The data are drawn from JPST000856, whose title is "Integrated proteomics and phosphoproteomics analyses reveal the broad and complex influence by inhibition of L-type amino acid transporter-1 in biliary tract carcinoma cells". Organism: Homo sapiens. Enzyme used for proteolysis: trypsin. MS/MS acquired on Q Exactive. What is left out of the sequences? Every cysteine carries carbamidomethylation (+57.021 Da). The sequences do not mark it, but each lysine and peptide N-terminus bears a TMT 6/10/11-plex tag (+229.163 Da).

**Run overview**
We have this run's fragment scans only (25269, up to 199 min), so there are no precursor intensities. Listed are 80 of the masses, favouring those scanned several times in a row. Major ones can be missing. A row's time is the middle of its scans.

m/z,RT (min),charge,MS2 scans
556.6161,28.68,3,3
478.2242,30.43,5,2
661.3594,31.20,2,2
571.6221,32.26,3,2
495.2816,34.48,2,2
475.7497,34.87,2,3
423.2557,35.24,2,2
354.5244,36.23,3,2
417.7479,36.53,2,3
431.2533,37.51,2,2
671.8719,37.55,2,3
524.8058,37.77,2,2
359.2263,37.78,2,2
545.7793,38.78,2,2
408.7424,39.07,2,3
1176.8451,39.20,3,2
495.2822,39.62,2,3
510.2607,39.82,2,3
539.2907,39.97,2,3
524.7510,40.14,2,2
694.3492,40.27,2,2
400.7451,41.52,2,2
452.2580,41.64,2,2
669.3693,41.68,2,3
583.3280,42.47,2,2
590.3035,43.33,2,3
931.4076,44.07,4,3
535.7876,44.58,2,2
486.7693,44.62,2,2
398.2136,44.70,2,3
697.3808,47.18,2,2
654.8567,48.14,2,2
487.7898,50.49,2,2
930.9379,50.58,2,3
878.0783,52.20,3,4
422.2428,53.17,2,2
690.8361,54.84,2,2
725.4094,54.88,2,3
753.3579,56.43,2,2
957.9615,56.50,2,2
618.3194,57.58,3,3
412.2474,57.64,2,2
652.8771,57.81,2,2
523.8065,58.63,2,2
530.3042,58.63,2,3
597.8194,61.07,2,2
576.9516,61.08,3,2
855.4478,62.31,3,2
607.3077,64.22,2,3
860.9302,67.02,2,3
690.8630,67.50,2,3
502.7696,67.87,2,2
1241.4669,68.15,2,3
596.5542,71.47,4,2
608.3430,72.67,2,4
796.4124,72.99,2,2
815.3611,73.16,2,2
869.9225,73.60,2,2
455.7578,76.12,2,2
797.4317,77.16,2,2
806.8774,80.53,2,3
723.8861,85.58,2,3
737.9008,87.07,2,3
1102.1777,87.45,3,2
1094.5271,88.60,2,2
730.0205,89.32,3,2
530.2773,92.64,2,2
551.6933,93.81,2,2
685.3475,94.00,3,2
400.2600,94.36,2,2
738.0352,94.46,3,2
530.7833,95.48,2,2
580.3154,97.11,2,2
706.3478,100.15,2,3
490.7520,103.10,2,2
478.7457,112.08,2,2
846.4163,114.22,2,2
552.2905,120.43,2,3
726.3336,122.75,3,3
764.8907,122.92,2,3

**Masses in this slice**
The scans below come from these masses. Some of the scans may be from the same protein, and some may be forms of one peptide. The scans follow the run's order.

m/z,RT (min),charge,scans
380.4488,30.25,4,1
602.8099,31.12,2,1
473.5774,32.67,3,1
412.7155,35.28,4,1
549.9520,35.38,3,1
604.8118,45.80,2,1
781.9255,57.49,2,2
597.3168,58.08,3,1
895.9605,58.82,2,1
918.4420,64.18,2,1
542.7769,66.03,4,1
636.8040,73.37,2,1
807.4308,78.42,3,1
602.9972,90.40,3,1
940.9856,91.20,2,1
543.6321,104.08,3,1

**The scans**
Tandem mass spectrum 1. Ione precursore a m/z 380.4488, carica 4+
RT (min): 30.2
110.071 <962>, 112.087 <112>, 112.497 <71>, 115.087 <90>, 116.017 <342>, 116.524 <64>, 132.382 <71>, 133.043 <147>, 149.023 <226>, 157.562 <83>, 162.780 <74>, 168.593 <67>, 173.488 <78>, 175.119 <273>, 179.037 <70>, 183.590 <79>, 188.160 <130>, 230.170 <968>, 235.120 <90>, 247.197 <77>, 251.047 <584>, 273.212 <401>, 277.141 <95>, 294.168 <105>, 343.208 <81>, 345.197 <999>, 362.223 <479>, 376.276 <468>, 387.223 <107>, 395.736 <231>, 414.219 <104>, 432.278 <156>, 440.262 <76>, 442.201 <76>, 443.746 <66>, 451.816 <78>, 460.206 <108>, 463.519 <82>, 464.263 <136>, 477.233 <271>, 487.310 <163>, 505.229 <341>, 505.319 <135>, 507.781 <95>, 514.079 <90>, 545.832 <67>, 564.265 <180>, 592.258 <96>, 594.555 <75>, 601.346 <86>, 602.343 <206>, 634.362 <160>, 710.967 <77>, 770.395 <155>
Peak identities:
m/z 376.276: y1
m/z 505.319: y2
m/z 634.362: y3
m/z 395.736: y4(2+)
m/z 464.263: y5(2+)
m/z 507.781: y6(2+)
m/z 345.197: b1
m/z 505.229: b2
m/z 592.258: b3
m/z 487.310: y2-H2O
m/z 387.223: y4-NH3(2+)
m/z 477.233: a2
m/z 564.265: a3
m/z 294.168: internal HR
m/z 110.071: immonium H
m/z 112.087: immonium R-NH3
m/z 133.043: immonium C(cam)
m/z 230.170: cleaved tag
Best match: DCSHREEK [0.99]

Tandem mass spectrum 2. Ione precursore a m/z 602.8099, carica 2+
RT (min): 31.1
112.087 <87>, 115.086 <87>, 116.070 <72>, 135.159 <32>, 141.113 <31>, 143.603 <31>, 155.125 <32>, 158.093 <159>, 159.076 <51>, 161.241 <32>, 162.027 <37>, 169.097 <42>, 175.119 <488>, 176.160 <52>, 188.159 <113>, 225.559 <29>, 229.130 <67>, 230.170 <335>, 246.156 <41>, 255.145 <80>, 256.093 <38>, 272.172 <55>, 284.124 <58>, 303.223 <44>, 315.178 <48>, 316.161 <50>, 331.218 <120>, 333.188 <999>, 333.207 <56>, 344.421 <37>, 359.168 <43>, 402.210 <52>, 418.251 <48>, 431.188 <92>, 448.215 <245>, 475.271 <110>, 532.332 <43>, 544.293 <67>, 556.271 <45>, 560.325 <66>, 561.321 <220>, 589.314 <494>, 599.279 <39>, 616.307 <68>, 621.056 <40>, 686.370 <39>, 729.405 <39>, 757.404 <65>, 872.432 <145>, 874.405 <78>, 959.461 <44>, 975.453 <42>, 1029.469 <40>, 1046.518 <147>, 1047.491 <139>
Peak identities:
m/z 175.119: y1
m/z 246.156: y2
m/z 333.188: y3
m/z 448.215: y4
m/z 616.307: y6
m/z 874.405: y9
m/z 331.218: b1
m/z 418.251: b2
m/z 475.271: b3
m/z 589.314: b4
m/z 686.370: b5
m/z 757.404: b6
m/z 872.432: b7
m/z 959.461: b8
m/z 158.093: y1-NH3
m/z 229.130: y2-NH3
m/z 315.178: y3-H2O
m/z 316.161: y3-NH3
m/z 431.188: y4-NH3
m/z 599.279: y6-NH3
m/z 303.223: a1
m/z 561.321: a4
m/z 729.405: a6
m/z 159.076: internal SA
m/z 169.097: internal PA
m/z 284.124: internal PAN(deam)
m/z 112.087: immonium R-NH3
m/z 230.170: cleaved tag
Best match: TSGNPAN(deam)SAR [0.99]

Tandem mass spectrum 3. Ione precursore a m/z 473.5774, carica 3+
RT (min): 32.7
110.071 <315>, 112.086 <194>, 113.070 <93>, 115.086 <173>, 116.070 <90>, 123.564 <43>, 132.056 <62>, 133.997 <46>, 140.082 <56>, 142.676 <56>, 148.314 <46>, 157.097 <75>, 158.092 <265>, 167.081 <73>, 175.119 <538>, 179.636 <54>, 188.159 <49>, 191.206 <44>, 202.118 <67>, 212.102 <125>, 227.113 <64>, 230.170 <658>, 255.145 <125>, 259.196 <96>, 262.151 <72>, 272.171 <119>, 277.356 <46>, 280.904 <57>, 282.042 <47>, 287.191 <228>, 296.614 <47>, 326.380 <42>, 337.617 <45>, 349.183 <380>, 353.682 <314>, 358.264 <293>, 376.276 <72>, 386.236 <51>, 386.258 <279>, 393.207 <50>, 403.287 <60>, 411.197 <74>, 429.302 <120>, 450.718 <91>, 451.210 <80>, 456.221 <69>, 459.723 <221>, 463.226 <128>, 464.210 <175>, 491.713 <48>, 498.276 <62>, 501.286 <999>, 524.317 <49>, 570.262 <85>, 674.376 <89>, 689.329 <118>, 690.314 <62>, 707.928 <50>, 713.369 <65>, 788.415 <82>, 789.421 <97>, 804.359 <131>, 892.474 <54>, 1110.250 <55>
Peak identities:
m/z 175.119: y1
m/z 262.151: y2
m/z 349.183: y3
m/z 463.226: y4
m/z 353.682: y6(2+)
m/z 411.197: y7(2+)
m/z 459.723: y8(2+)
m/z 287.191: b1
m/z 386.258: b2
m/z 501.286: b3
m/z 713.369: b5
m/z 158.092: y1-NH3
m/z 689.329: y6-NH3
m/z 804.359: y7-NH3
m/z 450.718: y8-H2O(2+)
m/z 451.210: y8-NH3(2+)
m/z 259.196: a1
m/z 358.264: a2
m/z 456.221: internal PN(deam)SR
m/z 570.262: internal PN(deam)SRN
m/z 112.086: immonium R-NH3
m/z 230.170: cleaved tag
Best match: GVDPN(deam)SRNSSR [0.75]; alternatively GVDPNSRN(deam)SSR [0.25]

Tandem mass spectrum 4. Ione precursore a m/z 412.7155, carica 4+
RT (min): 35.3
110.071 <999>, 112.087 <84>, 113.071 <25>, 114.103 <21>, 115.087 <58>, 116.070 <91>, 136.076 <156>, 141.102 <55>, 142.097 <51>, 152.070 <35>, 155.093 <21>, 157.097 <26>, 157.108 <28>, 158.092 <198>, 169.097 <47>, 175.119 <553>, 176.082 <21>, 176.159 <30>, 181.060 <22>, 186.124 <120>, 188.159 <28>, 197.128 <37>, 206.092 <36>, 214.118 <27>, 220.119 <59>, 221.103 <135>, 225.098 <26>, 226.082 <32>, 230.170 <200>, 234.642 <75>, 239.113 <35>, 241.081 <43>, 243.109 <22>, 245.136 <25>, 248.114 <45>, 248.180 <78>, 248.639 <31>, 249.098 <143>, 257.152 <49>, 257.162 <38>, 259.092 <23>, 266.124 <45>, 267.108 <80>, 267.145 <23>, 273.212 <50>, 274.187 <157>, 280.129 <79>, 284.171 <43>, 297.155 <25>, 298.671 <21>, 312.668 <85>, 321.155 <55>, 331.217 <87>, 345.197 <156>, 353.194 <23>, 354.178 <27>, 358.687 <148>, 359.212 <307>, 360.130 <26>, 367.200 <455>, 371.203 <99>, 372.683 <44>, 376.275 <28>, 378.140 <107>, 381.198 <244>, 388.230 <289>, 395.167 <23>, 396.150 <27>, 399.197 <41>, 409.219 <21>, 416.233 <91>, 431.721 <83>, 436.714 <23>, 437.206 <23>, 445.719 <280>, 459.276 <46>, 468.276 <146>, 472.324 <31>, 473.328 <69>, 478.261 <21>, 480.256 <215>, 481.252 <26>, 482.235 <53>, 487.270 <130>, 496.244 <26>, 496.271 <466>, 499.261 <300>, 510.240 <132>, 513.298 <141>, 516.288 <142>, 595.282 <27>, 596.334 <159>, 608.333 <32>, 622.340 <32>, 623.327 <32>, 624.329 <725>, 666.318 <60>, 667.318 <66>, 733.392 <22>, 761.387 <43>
Peak identities:
m/z 175.119: y1
m/z 274.187: y2
m/z 388.230: y3
m/z 516.288: y4
m/z 359.212: b1
m/z 496.271: b2
m/z 248.639: b2(2+)
m/z 624.329: b3
m/z 312.668: b3(2+)
m/z 761.387: b4
m/z 381.198: b4(2+)
m/z 445.719: b5(2+)
m/z 510.240: b6(2+)
m/z 157.108: y1-H2O
m/z 158.092: y1-NH3
m/z 257.162: y2-NH3
m/z 371.203: y3-NH3
m/z 499.261: y4-NH3
m/z 478.261: b2-H2O
m/z 372.683: b4-NH3(2+)
m/z 436.714: b5-H2O(2+)
m/z 437.206: b5-NH3(2+)
m/z 331.217: a1
m/z 468.276: a2
m/z 596.334: a3
m/z 733.392: a4
m/z 186.124: internal NV-CO
m/z 214.118: internal NV
m/z 239.113: internal HE-CO
m/z 241.081: internal EE-H2O
m/z 243.109: internal QN
m/z 249.098: internal HE-H2O
m/z 259.092: internal EE
m/z 266.124: internal HQ
m/z 267.108: internal HE
m/z 378.140: internal HEE-H2O
m/z 395.167: internal QHE
m/z 396.150: internal HEE
m/z 110.071: immonium H
m/z 112.087: immonium R-NH3
m/z 230.170: cleaved tag
Best match: EHQHEEIQNVR [0.99]

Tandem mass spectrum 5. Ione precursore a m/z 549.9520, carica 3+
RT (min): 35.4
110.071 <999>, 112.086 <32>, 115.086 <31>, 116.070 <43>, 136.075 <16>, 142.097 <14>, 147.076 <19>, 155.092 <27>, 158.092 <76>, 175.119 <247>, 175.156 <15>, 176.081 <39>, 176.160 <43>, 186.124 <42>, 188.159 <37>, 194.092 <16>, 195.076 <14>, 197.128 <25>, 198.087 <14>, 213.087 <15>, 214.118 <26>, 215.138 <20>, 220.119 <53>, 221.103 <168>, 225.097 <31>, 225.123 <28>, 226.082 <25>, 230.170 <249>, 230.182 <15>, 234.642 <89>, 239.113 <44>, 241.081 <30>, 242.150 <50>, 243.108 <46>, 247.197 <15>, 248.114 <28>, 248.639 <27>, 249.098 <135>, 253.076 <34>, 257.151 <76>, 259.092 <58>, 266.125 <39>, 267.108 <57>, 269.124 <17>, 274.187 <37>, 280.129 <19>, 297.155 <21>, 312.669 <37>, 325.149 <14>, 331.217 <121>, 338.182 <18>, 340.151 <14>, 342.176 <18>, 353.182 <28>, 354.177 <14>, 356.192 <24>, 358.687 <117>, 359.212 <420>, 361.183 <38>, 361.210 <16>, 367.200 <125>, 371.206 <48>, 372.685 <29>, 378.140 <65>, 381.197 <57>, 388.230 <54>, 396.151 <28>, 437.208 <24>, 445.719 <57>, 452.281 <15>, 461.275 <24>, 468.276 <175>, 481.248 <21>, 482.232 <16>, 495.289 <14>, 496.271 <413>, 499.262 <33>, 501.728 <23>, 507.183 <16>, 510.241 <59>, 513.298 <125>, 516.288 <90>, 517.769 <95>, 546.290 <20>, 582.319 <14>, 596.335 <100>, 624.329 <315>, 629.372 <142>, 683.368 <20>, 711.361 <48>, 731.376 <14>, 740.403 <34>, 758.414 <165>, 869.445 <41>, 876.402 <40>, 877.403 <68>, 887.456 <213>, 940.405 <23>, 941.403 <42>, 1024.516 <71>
The same neutral mass as scan 4, at another charge and at about the same time. The peaks in common include scan 4's b3(2+), b4(2+), b5(2+), b6(2+), y1, y2, y3 and y4.
Peak identities:
m/z 175.119: y1
m/z 274.187: y2
m/z 388.230: y3
m/z 516.288: y4
m/z 629.372: y5
m/z 758.414: y6
m/z 887.456: y7
m/z 1024.516: y8
m/z 342.176: y8(3+)
m/z 359.212: b1
m/z 496.271: b2
m/z 248.639: b2(2+)
m/z 624.329: b3
m/z 312.669: b3(2+)
m/z 381.197: b4(2+)
m/z 445.719: b5(2+)
m/z 510.241: b6(2+)
m/z 158.092: y1-NH3
m/z 371.206: y3-NH3
m/z 499.262: y4-NH3
m/z 740.403: y6-H2O
m/z 869.445: y7-H2O
m/z 372.685: b4-NH3(2+)
m/z 437.208: b5-NH3(2+)
m/z 501.728: b6-NH3(2+)
m/z 331.217: a1
m/z 468.276: a2
m/z 596.335: a3
m/z 186.124: internal NV-CO
m/z 214.118: internal NV
m/z 239.113: internal HE-CO
m/z 241.081: internal EE-H2O
m/z 242.150: internal IQ
m/z 243.108: internal QN
m/z 249.098: internal HE-H2O
m/z 259.092: internal EE
m/z 266.125: internal HQ
m/z 267.108: internal HE
m/z 356.192: internal IQN
m/z 378.140: internal HEE-H2O
m/z 396.151: internal HEE
m/z 110.071: immonium H
m/z 112.086: immonium R-NH3
m/z 230.170: cleaved tag
Best match: EHQHEEIQNVR [0.99]

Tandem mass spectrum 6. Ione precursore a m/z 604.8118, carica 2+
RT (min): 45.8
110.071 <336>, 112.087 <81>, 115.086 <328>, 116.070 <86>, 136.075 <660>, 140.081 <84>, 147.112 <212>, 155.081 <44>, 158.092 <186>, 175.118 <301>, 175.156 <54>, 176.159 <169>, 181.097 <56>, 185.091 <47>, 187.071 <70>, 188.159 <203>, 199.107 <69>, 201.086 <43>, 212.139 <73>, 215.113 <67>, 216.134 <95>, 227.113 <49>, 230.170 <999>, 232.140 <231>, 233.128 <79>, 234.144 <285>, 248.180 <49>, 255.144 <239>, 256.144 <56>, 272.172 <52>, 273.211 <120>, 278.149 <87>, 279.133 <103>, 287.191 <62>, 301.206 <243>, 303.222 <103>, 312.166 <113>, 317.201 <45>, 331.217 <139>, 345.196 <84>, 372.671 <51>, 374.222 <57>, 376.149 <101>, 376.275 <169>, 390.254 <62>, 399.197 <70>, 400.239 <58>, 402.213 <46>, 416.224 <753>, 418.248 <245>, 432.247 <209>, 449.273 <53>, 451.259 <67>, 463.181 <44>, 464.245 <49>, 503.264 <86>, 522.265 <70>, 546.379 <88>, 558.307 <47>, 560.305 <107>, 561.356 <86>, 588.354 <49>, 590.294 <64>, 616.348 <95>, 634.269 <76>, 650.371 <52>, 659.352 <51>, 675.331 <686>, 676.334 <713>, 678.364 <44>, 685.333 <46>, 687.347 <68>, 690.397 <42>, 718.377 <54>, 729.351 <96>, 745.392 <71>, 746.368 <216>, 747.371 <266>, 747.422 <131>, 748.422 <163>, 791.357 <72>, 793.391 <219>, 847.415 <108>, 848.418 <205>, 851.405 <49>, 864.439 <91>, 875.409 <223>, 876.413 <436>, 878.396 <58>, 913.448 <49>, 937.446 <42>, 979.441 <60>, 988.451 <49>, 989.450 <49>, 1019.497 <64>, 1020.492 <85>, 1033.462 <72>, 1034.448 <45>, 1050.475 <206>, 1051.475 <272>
Peak identities:
m/z 175.118: y1
m/z 272.172: y2
m/z 416.224: y4
m/z 878.396: y8
m/z 331.217: b1
m/z 418.248: b2
m/z 678.364: b4
m/z 793.391: b5
m/z 937.446: b7
m/z 158.092: y1-NH3
m/z 255.144: y2-NH3
m/z 312.166: y3-NH3
m/z 399.197: y4-NH3
m/z 400.239: b2-H2O
m/z 303.222: a1
m/z 390.254: a2
m/z 650.371: a4
m/z 376.149: internal PYD
m/z 463.181: internal SPYD
m/z 112.087: immonium R-NH3
m/z 136.075: immonium Y
m/z 230.170: cleaved tag
Best match: TSPYDSGPR [0.99]

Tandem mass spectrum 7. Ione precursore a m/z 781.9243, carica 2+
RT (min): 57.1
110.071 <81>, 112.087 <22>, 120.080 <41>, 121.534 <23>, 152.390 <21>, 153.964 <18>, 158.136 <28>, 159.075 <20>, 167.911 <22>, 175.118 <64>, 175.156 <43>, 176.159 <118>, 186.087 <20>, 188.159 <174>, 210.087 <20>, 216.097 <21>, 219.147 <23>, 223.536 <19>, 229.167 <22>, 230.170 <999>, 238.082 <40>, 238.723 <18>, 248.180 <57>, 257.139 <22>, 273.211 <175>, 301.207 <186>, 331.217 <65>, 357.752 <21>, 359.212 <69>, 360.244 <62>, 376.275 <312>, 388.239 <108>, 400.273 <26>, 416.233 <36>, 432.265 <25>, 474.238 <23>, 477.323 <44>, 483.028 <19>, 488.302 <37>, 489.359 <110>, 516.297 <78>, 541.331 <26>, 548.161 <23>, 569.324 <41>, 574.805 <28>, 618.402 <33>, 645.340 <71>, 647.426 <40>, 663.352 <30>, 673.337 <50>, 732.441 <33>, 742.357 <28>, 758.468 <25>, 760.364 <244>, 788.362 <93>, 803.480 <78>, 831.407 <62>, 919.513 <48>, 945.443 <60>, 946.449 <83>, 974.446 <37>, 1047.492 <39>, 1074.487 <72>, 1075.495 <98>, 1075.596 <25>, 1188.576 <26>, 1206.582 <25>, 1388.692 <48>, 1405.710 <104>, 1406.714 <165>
Peak identities:
m/z 376.275: y1
m/z 489.359: y2
m/z 618.402: y3
m/z 732.441: y4
m/z 803.480: y5
m/z 301.207: b1
m/z 388.239: b2
m/z 516.297: b3
m/z 645.340: b4
m/z 760.364: b5
m/z 831.407: b6
m/z 945.443: b7
m/z 1074.487: b8
m/z 742.357: b5-H2O
m/z 273.211: a1
m/z 360.244: a2
m/z 488.302: a3
m/z 230.170: cleaved tag
Best match: ASQEDANEIK [0.99]

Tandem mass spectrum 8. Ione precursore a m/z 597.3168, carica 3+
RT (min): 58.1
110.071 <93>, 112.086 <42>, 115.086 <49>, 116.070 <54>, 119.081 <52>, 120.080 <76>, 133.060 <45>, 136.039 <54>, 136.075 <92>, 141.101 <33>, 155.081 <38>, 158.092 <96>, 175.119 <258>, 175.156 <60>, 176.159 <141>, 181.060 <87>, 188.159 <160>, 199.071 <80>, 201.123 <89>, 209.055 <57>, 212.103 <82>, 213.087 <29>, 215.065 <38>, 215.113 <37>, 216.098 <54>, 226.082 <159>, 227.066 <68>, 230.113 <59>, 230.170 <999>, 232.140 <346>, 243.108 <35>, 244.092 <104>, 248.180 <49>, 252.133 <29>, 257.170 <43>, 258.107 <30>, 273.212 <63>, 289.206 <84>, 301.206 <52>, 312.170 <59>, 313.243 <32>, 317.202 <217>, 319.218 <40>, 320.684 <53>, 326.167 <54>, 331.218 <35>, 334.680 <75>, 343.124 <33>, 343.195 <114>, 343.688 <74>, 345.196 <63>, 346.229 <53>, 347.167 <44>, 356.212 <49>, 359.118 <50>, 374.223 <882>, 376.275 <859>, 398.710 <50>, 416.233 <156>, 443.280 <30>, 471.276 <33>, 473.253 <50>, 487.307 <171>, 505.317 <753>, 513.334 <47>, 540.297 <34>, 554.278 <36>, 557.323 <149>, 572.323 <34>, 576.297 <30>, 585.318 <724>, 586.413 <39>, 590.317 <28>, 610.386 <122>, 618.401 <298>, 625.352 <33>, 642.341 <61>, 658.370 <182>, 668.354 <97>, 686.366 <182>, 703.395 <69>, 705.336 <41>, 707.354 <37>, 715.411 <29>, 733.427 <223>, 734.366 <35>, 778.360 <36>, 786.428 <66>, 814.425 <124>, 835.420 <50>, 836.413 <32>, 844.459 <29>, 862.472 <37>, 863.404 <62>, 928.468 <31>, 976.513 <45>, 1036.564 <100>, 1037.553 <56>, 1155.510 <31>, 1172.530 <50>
Peak identities:
m/z 376.275: y1
m/z 505.317: y2
m/z 618.401: y3
m/z 733.427: y4
m/z 862.472: y5
m/z 976.513: y6
m/z 317.202: b1
m/z 374.223: b2
m/z 471.276: b3
m/z 585.318: b4
m/z 686.366: b5
m/z 814.425: b6
m/z 928.468: b7
m/z 1172.530: b9
m/z 487.307: y2-H2O
m/z 715.411: y4-H2O
m/z 844.459: y5-H2O
m/z 356.212: b2-H2O
m/z 668.354: b5-H2O
m/z 1155.510: b9-NH3
m/z 289.206: a1
m/z 346.229: a2
m/z 443.280: a3
m/z 557.323: a4
m/z 658.370: a5
m/z 786.428: a6
m/z 155.081: internal GP
m/z 212.103: internal PN
m/z 215.113: internal QN-CO
m/z 216.098: internal NT
m/z 226.082: internal NE-H2O
m/z 230.113: internal TQ
m/z 243.108: internal QN
m/z 244.092: internal NE
m/z 359.118: internal NED
m/z 230.170: cleaved tag
Best match: SGPNTQNEDIEK [0.99]

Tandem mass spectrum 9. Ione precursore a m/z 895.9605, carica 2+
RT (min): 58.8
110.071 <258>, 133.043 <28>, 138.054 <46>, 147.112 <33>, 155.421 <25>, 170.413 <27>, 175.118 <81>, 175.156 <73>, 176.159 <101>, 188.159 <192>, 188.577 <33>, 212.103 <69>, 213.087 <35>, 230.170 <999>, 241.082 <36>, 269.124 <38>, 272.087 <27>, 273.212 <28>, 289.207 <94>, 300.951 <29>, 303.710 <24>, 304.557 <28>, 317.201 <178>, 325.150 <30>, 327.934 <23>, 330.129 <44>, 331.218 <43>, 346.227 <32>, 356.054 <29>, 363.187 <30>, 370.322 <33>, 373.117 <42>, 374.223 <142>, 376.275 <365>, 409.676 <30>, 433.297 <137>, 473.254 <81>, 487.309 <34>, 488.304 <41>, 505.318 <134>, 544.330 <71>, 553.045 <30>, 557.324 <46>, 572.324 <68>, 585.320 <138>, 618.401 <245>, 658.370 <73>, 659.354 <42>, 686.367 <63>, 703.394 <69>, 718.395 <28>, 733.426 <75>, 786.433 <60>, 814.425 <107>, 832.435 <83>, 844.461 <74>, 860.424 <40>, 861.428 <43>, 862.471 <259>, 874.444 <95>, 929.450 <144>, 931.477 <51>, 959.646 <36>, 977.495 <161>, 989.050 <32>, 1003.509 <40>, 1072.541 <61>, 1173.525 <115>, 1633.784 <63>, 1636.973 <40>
Compared with scan 8, this peptide measures about 0.98 Da heavier. Recurring here: that scan's b4, b5, b6, y1, y2, y3, y4 and y5. Shifted by that mass: that scan's b7 to 929.450, b9 to 1173.525, y6 to 977.495.
Peak identities:
m/z 376.275: y1
m/z 505.318: y2
m/z 618.401: y3
m/z 733.426: y4
m/z 862.471: y5
m/z 977.495: y6
m/z 317.201: b1
m/z 374.223: b2
m/z 585.320: b4
m/z 686.367: b5
m/z 814.425: b6
m/z 929.450: b7
m/z 1173.525: b9
m/z 487.309: y2-H2O
m/z 844.461: y5-H2O
m/z 289.207: a1
m/z 346.227: a2
m/z 557.324: a4
m/z 658.370: a5
m/z 786.433: a6
m/z 269.124: internal GPN
m/z 230.170: cleaved tag
Best match: SGPNTQN(deam)EDIEK [0.99]

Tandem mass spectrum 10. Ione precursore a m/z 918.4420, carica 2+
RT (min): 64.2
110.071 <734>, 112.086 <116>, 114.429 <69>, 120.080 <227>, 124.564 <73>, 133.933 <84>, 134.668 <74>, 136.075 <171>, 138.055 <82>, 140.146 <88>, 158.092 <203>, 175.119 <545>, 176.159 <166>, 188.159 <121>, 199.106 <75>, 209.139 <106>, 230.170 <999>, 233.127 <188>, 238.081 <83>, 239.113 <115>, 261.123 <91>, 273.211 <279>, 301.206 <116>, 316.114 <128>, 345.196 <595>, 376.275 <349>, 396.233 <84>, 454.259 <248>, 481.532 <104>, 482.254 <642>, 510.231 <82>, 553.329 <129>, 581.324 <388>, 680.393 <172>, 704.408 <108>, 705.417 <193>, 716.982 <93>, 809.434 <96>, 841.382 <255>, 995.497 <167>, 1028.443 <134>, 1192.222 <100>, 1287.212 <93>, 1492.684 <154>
Peak identities:
m/z 175.119: y1
m/z 510.231: y4
m/z 841.382: y7
m/z 345.196: b1
m/z 482.254: b2
m/z 581.324: b3
m/z 680.393: b4
m/z 809.434: b5
m/z 995.497: b7
m/z 158.092: y1-NH3
m/z 454.259: a2
m/z 553.329: a3
m/z 233.127: internal PY-CO
m/z 261.123: internal PY
m/z 316.114: internal EGE
m/z 110.071: immonium H
m/z 112.086: immonium R-NH3
m/z 136.075: immonium Y
m/z 230.170: cleaved tag
Best match: DHVVEGEPYAGYDR [0.99]

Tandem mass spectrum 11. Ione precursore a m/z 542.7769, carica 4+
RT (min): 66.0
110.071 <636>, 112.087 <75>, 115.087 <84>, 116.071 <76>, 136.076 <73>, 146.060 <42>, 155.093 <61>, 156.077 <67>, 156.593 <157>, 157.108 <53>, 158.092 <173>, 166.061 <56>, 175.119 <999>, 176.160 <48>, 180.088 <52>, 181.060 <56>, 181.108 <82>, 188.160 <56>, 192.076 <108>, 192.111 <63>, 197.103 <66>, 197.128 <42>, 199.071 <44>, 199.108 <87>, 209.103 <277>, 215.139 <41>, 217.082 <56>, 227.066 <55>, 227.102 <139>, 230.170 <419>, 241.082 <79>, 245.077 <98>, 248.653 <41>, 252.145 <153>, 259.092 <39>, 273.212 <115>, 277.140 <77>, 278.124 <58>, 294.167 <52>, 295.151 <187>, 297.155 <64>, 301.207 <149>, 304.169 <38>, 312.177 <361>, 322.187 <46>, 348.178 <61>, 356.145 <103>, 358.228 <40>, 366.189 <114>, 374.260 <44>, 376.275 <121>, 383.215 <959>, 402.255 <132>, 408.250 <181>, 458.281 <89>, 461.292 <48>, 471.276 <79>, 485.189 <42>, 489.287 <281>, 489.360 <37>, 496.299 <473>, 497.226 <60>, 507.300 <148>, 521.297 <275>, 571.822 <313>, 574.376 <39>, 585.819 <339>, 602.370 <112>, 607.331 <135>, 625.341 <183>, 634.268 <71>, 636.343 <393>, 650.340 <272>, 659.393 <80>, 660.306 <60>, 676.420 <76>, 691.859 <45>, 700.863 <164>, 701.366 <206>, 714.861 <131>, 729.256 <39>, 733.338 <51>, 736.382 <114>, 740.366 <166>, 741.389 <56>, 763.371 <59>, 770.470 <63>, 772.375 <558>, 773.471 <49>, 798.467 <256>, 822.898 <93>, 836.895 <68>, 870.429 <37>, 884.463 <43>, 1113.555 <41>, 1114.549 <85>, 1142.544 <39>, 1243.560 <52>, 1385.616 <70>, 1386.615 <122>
Peak identities:
m/z 175.119: y1
m/z 312.177: y2
m/z 156.593: y2(2+)
m/z 383.215: y3
m/z 192.111: y3(2+)
m/z 496.299: y4
m/z 248.653: y4(2+)
m/z 625.341: y5
m/z 740.366: y6
m/z 301.207: b1
m/z 402.255: b2
m/z 489.287: b3
m/z 602.370: b4
m/z 659.393: b5
m/z 408.250: b6(2+)
m/z 521.297: b8(2+)
m/z 585.819: b9(2+)
m/z 650.340: b10(2+)
m/z 714.861: b11(2+)
m/z 772.375: b12(2+)
m/z 836.895: b13(2+)
m/z 157.108: y1-H2O
m/z 158.092: y1-NH3
m/z 294.167: y2-H2O
m/z 295.151: y2-NH3
m/z 366.189: y3-NH3
m/z 607.331: y5-H2O
m/z 304.169: y5-H2O(2+)
m/z 471.276: b3-H2O
m/z 798.467: b6-NH3
m/z 763.371: b12-H2O(2+)
m/z 273.212: a1
m/z 374.260: a2
m/z 461.292: a3
m/z 574.376: a4
m/z 181.108: internal AH-CO
m/z 199.108: internal PE-CO
m/z 209.103: internal AH
m/z 217.082: internal ED-CO
m/z 227.066: internal ED-H2O
m/z 227.102: internal PE
m/z 241.082: internal EE-H2O
m/z 245.077: internal ED
m/z 259.092: internal EE
m/z 322.187: internal LAH
m/z 356.145: internal PEE
m/z 485.189: internal PEEE
m/z 729.256: internal PEEEED
m/z 110.071: immonium H
m/z 112.087: immonium R-NH3
m/z 230.170: cleaved tag
Best match: ATSLGRPEEEEDELAHR [0.99]

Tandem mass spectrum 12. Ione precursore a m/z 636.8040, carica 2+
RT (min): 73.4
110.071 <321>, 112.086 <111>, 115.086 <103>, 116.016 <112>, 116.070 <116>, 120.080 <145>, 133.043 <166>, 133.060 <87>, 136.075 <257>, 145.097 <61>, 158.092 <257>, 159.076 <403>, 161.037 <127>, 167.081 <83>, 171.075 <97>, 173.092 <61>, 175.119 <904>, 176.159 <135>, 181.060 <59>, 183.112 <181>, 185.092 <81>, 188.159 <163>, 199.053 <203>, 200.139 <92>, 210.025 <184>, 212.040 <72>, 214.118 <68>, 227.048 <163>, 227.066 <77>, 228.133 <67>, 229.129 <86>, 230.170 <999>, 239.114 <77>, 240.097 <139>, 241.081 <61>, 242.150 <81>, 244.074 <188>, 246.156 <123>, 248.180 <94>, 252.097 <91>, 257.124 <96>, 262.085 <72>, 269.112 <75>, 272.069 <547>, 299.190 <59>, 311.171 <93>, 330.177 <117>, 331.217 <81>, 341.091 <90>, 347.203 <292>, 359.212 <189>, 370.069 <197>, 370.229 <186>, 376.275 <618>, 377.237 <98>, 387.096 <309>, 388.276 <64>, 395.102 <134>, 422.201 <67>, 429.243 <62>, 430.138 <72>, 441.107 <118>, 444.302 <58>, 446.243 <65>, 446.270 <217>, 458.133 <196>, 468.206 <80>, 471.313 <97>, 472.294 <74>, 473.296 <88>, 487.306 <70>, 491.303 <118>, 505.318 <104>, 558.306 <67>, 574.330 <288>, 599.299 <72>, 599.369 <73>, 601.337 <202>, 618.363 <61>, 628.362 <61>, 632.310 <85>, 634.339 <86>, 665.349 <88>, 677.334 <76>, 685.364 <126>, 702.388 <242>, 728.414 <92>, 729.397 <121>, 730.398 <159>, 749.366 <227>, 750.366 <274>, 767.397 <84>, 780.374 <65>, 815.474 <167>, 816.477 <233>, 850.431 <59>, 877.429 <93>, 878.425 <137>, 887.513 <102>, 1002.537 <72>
Peak identities: no ion series assigned
Best match: unknown

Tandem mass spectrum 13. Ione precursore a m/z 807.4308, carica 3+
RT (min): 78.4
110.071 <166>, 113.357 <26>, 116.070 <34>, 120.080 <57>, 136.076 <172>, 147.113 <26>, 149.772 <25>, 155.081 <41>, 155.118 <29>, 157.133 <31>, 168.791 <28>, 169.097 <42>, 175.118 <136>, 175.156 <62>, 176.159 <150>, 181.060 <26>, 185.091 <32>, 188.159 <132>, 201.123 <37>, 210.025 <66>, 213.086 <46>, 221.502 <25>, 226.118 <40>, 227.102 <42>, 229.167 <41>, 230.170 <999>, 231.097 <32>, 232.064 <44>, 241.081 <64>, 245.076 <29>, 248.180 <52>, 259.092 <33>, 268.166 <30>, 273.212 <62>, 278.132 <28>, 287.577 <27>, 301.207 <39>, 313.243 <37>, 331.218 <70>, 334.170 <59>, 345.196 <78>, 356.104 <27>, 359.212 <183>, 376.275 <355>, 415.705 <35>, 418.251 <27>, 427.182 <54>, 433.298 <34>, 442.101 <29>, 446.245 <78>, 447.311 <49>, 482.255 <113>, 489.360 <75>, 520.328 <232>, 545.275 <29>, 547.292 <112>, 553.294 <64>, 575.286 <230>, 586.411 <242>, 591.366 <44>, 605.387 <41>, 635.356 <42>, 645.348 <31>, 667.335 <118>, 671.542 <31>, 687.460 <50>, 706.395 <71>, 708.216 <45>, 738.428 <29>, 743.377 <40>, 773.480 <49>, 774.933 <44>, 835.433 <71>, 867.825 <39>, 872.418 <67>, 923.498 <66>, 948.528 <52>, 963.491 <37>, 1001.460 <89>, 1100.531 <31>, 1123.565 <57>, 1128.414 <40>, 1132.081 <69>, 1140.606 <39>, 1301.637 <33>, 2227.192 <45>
Peak identities:
m/z 376.275: y1
m/z 433.298: y2
m/z 520.328: y3
m/z 635.356: y4
m/z 706.395: y5
m/z 835.433: y6
m/z 963.491: y7
m/z 482.255: y7(2+)
m/z 774.933: y10(2+)
m/z 923.498: y13(2+)
m/z 359.212: b1
m/z 446.245: b2
m/z 575.286: b3
m/z 743.377: b5
m/z 872.418: b6
m/z 1001.460: b7
m/z 1100.531: b8
m/z 331.218: a1
m/z 418.251: a2
m/z 547.292: a3
m/z 427.182: internal EPAE
m/z 230.170: cleaved tag
Best match: ESEPAEEVKQEADSGK [0.99]

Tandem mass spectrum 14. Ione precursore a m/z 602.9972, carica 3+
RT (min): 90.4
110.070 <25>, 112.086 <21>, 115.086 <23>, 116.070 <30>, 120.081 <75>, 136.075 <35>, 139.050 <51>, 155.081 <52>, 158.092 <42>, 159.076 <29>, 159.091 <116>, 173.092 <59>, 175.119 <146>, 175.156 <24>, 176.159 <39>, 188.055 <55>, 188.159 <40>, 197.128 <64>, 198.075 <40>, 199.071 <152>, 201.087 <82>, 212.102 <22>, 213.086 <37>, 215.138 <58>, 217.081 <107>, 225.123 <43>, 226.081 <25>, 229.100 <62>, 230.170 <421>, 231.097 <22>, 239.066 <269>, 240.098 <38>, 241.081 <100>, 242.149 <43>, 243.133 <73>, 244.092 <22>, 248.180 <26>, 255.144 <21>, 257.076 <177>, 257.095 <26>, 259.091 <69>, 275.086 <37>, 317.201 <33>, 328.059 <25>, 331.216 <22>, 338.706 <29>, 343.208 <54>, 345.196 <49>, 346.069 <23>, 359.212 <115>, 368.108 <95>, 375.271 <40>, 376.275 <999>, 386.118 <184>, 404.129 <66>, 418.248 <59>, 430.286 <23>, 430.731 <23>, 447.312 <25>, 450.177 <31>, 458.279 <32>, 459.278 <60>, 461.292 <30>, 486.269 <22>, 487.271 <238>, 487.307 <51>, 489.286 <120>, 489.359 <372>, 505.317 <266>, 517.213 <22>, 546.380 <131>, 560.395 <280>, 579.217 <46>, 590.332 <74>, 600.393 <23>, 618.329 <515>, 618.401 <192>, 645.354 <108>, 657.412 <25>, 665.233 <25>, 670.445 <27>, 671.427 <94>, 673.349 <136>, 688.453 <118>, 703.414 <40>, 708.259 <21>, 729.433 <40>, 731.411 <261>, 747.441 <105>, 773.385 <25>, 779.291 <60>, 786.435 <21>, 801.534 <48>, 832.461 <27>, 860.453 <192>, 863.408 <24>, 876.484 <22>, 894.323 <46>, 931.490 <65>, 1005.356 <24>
Peak identities:
m/z 376.275: y1
m/z 505.317: y2
m/z 618.401: y3
m/z 747.441: y4
m/z 876.484: y5
m/z 317.201: b1
m/z 418.248: b2
m/z 489.286: b3
m/z 618.329: b4
m/z 731.411: b5
m/z 860.453: b6
m/z 931.490: b7
m/z 487.307: y2-H2O
m/z 600.393: y3-H2O
m/z 729.433: y4-H2O
m/z 461.292: a3
m/z 590.332: a4
m/z 703.414: a5
m/z 832.461: a6
m/z 230.170: cleaved tag
Best match: STAELEAEELEK [0.99]
Looks chimeric with: EQWIQDAEECDR/3 at m/z 603.28, with y1 175.119, y3 450.177, b2 487.271, y4 579.217, b3 673.349, y5 708.259, y6 779.291, b4 786.435, y7 894.323

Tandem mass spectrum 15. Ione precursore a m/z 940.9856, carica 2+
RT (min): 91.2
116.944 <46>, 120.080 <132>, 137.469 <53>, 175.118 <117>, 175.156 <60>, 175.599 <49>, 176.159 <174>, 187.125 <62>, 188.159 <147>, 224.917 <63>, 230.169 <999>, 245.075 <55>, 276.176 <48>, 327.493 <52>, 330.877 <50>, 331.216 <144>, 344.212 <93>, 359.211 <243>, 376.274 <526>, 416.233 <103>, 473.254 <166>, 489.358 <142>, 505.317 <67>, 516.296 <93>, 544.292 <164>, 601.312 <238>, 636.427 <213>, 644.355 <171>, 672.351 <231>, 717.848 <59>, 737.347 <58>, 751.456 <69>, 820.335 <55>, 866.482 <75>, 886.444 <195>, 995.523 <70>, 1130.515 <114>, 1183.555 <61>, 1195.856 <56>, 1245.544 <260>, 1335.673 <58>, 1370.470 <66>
Peak identities:
m/z 376.274: y1
m/z 489.358: y2
m/z 636.427: y3
m/z 751.456: y4
m/z 866.482: y5
m/z 995.523: y6
m/z 359.211: b1
m/z 416.233: b2
m/z 473.254: b3
m/z 544.292: b4
m/z 601.312: b5
m/z 672.351: b6
m/z 886.444: b8
m/z 1130.515: b10
m/z 1245.544: b11
m/z 331.216: a1
m/z 516.296: a4
m/z 644.355: a6
m/z 245.075: internal DE
m/z 120.080: immonium F
m/z 230.169: cleaved tag
Best match: EGGAGAVDEDDFIK [0.99]

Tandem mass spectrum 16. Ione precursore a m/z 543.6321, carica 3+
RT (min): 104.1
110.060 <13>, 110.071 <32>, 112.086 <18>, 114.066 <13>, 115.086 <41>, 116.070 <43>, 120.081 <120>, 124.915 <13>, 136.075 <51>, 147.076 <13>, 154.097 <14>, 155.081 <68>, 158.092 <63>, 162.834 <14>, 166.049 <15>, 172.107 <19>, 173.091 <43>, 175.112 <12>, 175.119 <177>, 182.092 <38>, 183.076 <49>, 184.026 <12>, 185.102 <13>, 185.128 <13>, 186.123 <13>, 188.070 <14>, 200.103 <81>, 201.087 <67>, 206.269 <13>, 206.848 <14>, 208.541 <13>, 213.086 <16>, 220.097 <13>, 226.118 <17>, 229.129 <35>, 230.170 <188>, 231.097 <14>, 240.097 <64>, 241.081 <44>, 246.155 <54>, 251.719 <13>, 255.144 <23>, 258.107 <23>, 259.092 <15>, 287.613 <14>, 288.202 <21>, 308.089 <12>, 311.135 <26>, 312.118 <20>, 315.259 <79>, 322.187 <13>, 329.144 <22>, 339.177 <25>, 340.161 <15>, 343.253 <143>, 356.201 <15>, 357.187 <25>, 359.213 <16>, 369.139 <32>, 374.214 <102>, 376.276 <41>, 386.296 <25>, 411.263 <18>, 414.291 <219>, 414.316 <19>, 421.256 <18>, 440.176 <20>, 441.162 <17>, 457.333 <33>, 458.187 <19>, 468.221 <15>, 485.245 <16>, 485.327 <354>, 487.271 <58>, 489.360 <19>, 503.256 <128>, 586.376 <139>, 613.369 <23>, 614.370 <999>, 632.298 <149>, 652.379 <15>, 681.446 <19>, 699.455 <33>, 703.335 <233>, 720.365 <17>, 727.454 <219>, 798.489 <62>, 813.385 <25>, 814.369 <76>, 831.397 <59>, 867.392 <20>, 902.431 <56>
Peak identities:
m/z 175.119: y1
m/z 246.155: y2
m/z 374.214: y3
m/z 503.256: y4
m/z 632.298: y5
m/z 703.335: y6
m/z 831.397: y7
m/z 902.431: y8
m/z 343.253: b1
m/z 414.291: b2
m/z 485.327: b3
m/z 614.370: b4
m/z 727.454: b5
m/z 798.489: b6
m/z 158.092: y1-NH3
m/z 229.129: y2-NH3
m/z 356.201: y3-H2O
m/z 357.187: y3-NH3
m/z 485.245: y4-H2O
m/z 813.385: y7-H2O
m/z 814.369: y7-NH3
m/z 315.259: a1
m/z 386.296: a2
m/z 457.333: a3
m/z 586.376: a4
m/z 699.455: a5
m/z 172.107: internal AQ-CO
m/z 173.091: internal AE-CO
m/z 183.076: internal AE-H2O
m/z 185.128: internal IA
m/z 200.103: internal AQ
m/z 201.087: internal AE
m/z 231.097: internal EE-CO
m/z 240.097: internal EQ-H2O
m/z 241.081: internal EE-H2O
m/z 258.107: internal EQ
m/z 259.092: internal EE
m/z 311.135: internal QAE-H2O
m/z 329.144: internal QAE
m/z 458.187: internal QAEE
m/z 112.086: immonium R-NH3
m/z 230.170: cleaved tag
Best match: IAAEIAQAEEQAR [0.99]

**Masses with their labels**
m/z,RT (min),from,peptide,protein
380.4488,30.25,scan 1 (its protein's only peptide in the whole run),DCSHREEK,RREB1 (rests on one peptide)
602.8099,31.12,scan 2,TSGNPAN(deam)SAR,CLASP2
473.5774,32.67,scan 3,GVDPN(deam)SRNSSR (site uncertain),JPT1
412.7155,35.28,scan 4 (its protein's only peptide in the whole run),EHQHEEIQNVR,ATL3 (rests on one peptide)
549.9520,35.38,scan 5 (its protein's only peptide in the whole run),EHQHEEIQNVR,ATL3 (rests on one peptide)
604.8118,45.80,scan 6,TSPYDSGPR,FAM20B
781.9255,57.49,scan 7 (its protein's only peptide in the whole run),ASQEDANEIK,RNF20 (rests on one peptide)
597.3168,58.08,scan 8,SGPNTQNEDIEK,BMS1
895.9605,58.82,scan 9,SGPNTQN(deam)EDIEK,BMS1
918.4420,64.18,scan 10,DHVVEGEPYAGYDR,FAM20B
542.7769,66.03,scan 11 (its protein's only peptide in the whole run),ATSLGRPEEEEDELAHR,CPOX (rests on one peptide)
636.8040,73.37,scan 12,unknown,-
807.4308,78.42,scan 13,ESEPAEEVKQEADSGK,POLA1
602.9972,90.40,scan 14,STAELEAEELEK,TPX2
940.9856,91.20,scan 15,EGGAGAVDEDDFIK,CLASP2
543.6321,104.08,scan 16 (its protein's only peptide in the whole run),IAAEIAQAEEQAR,SMARCE1 (rests on one peptide)

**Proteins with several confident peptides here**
- Scans 2 and 15: 2 peptides of CLIP-associating protein 2 (CLASP2, O75122). These scans cover residues 34-43 and 59-72 of its 1294 residues.
- Scans 6 and 10: 2 peptides of Glycosaminoglycan xylosylkinase (FAM20B, O75063). These scans cover residues 130-143 and 263-271 of its 409 residues.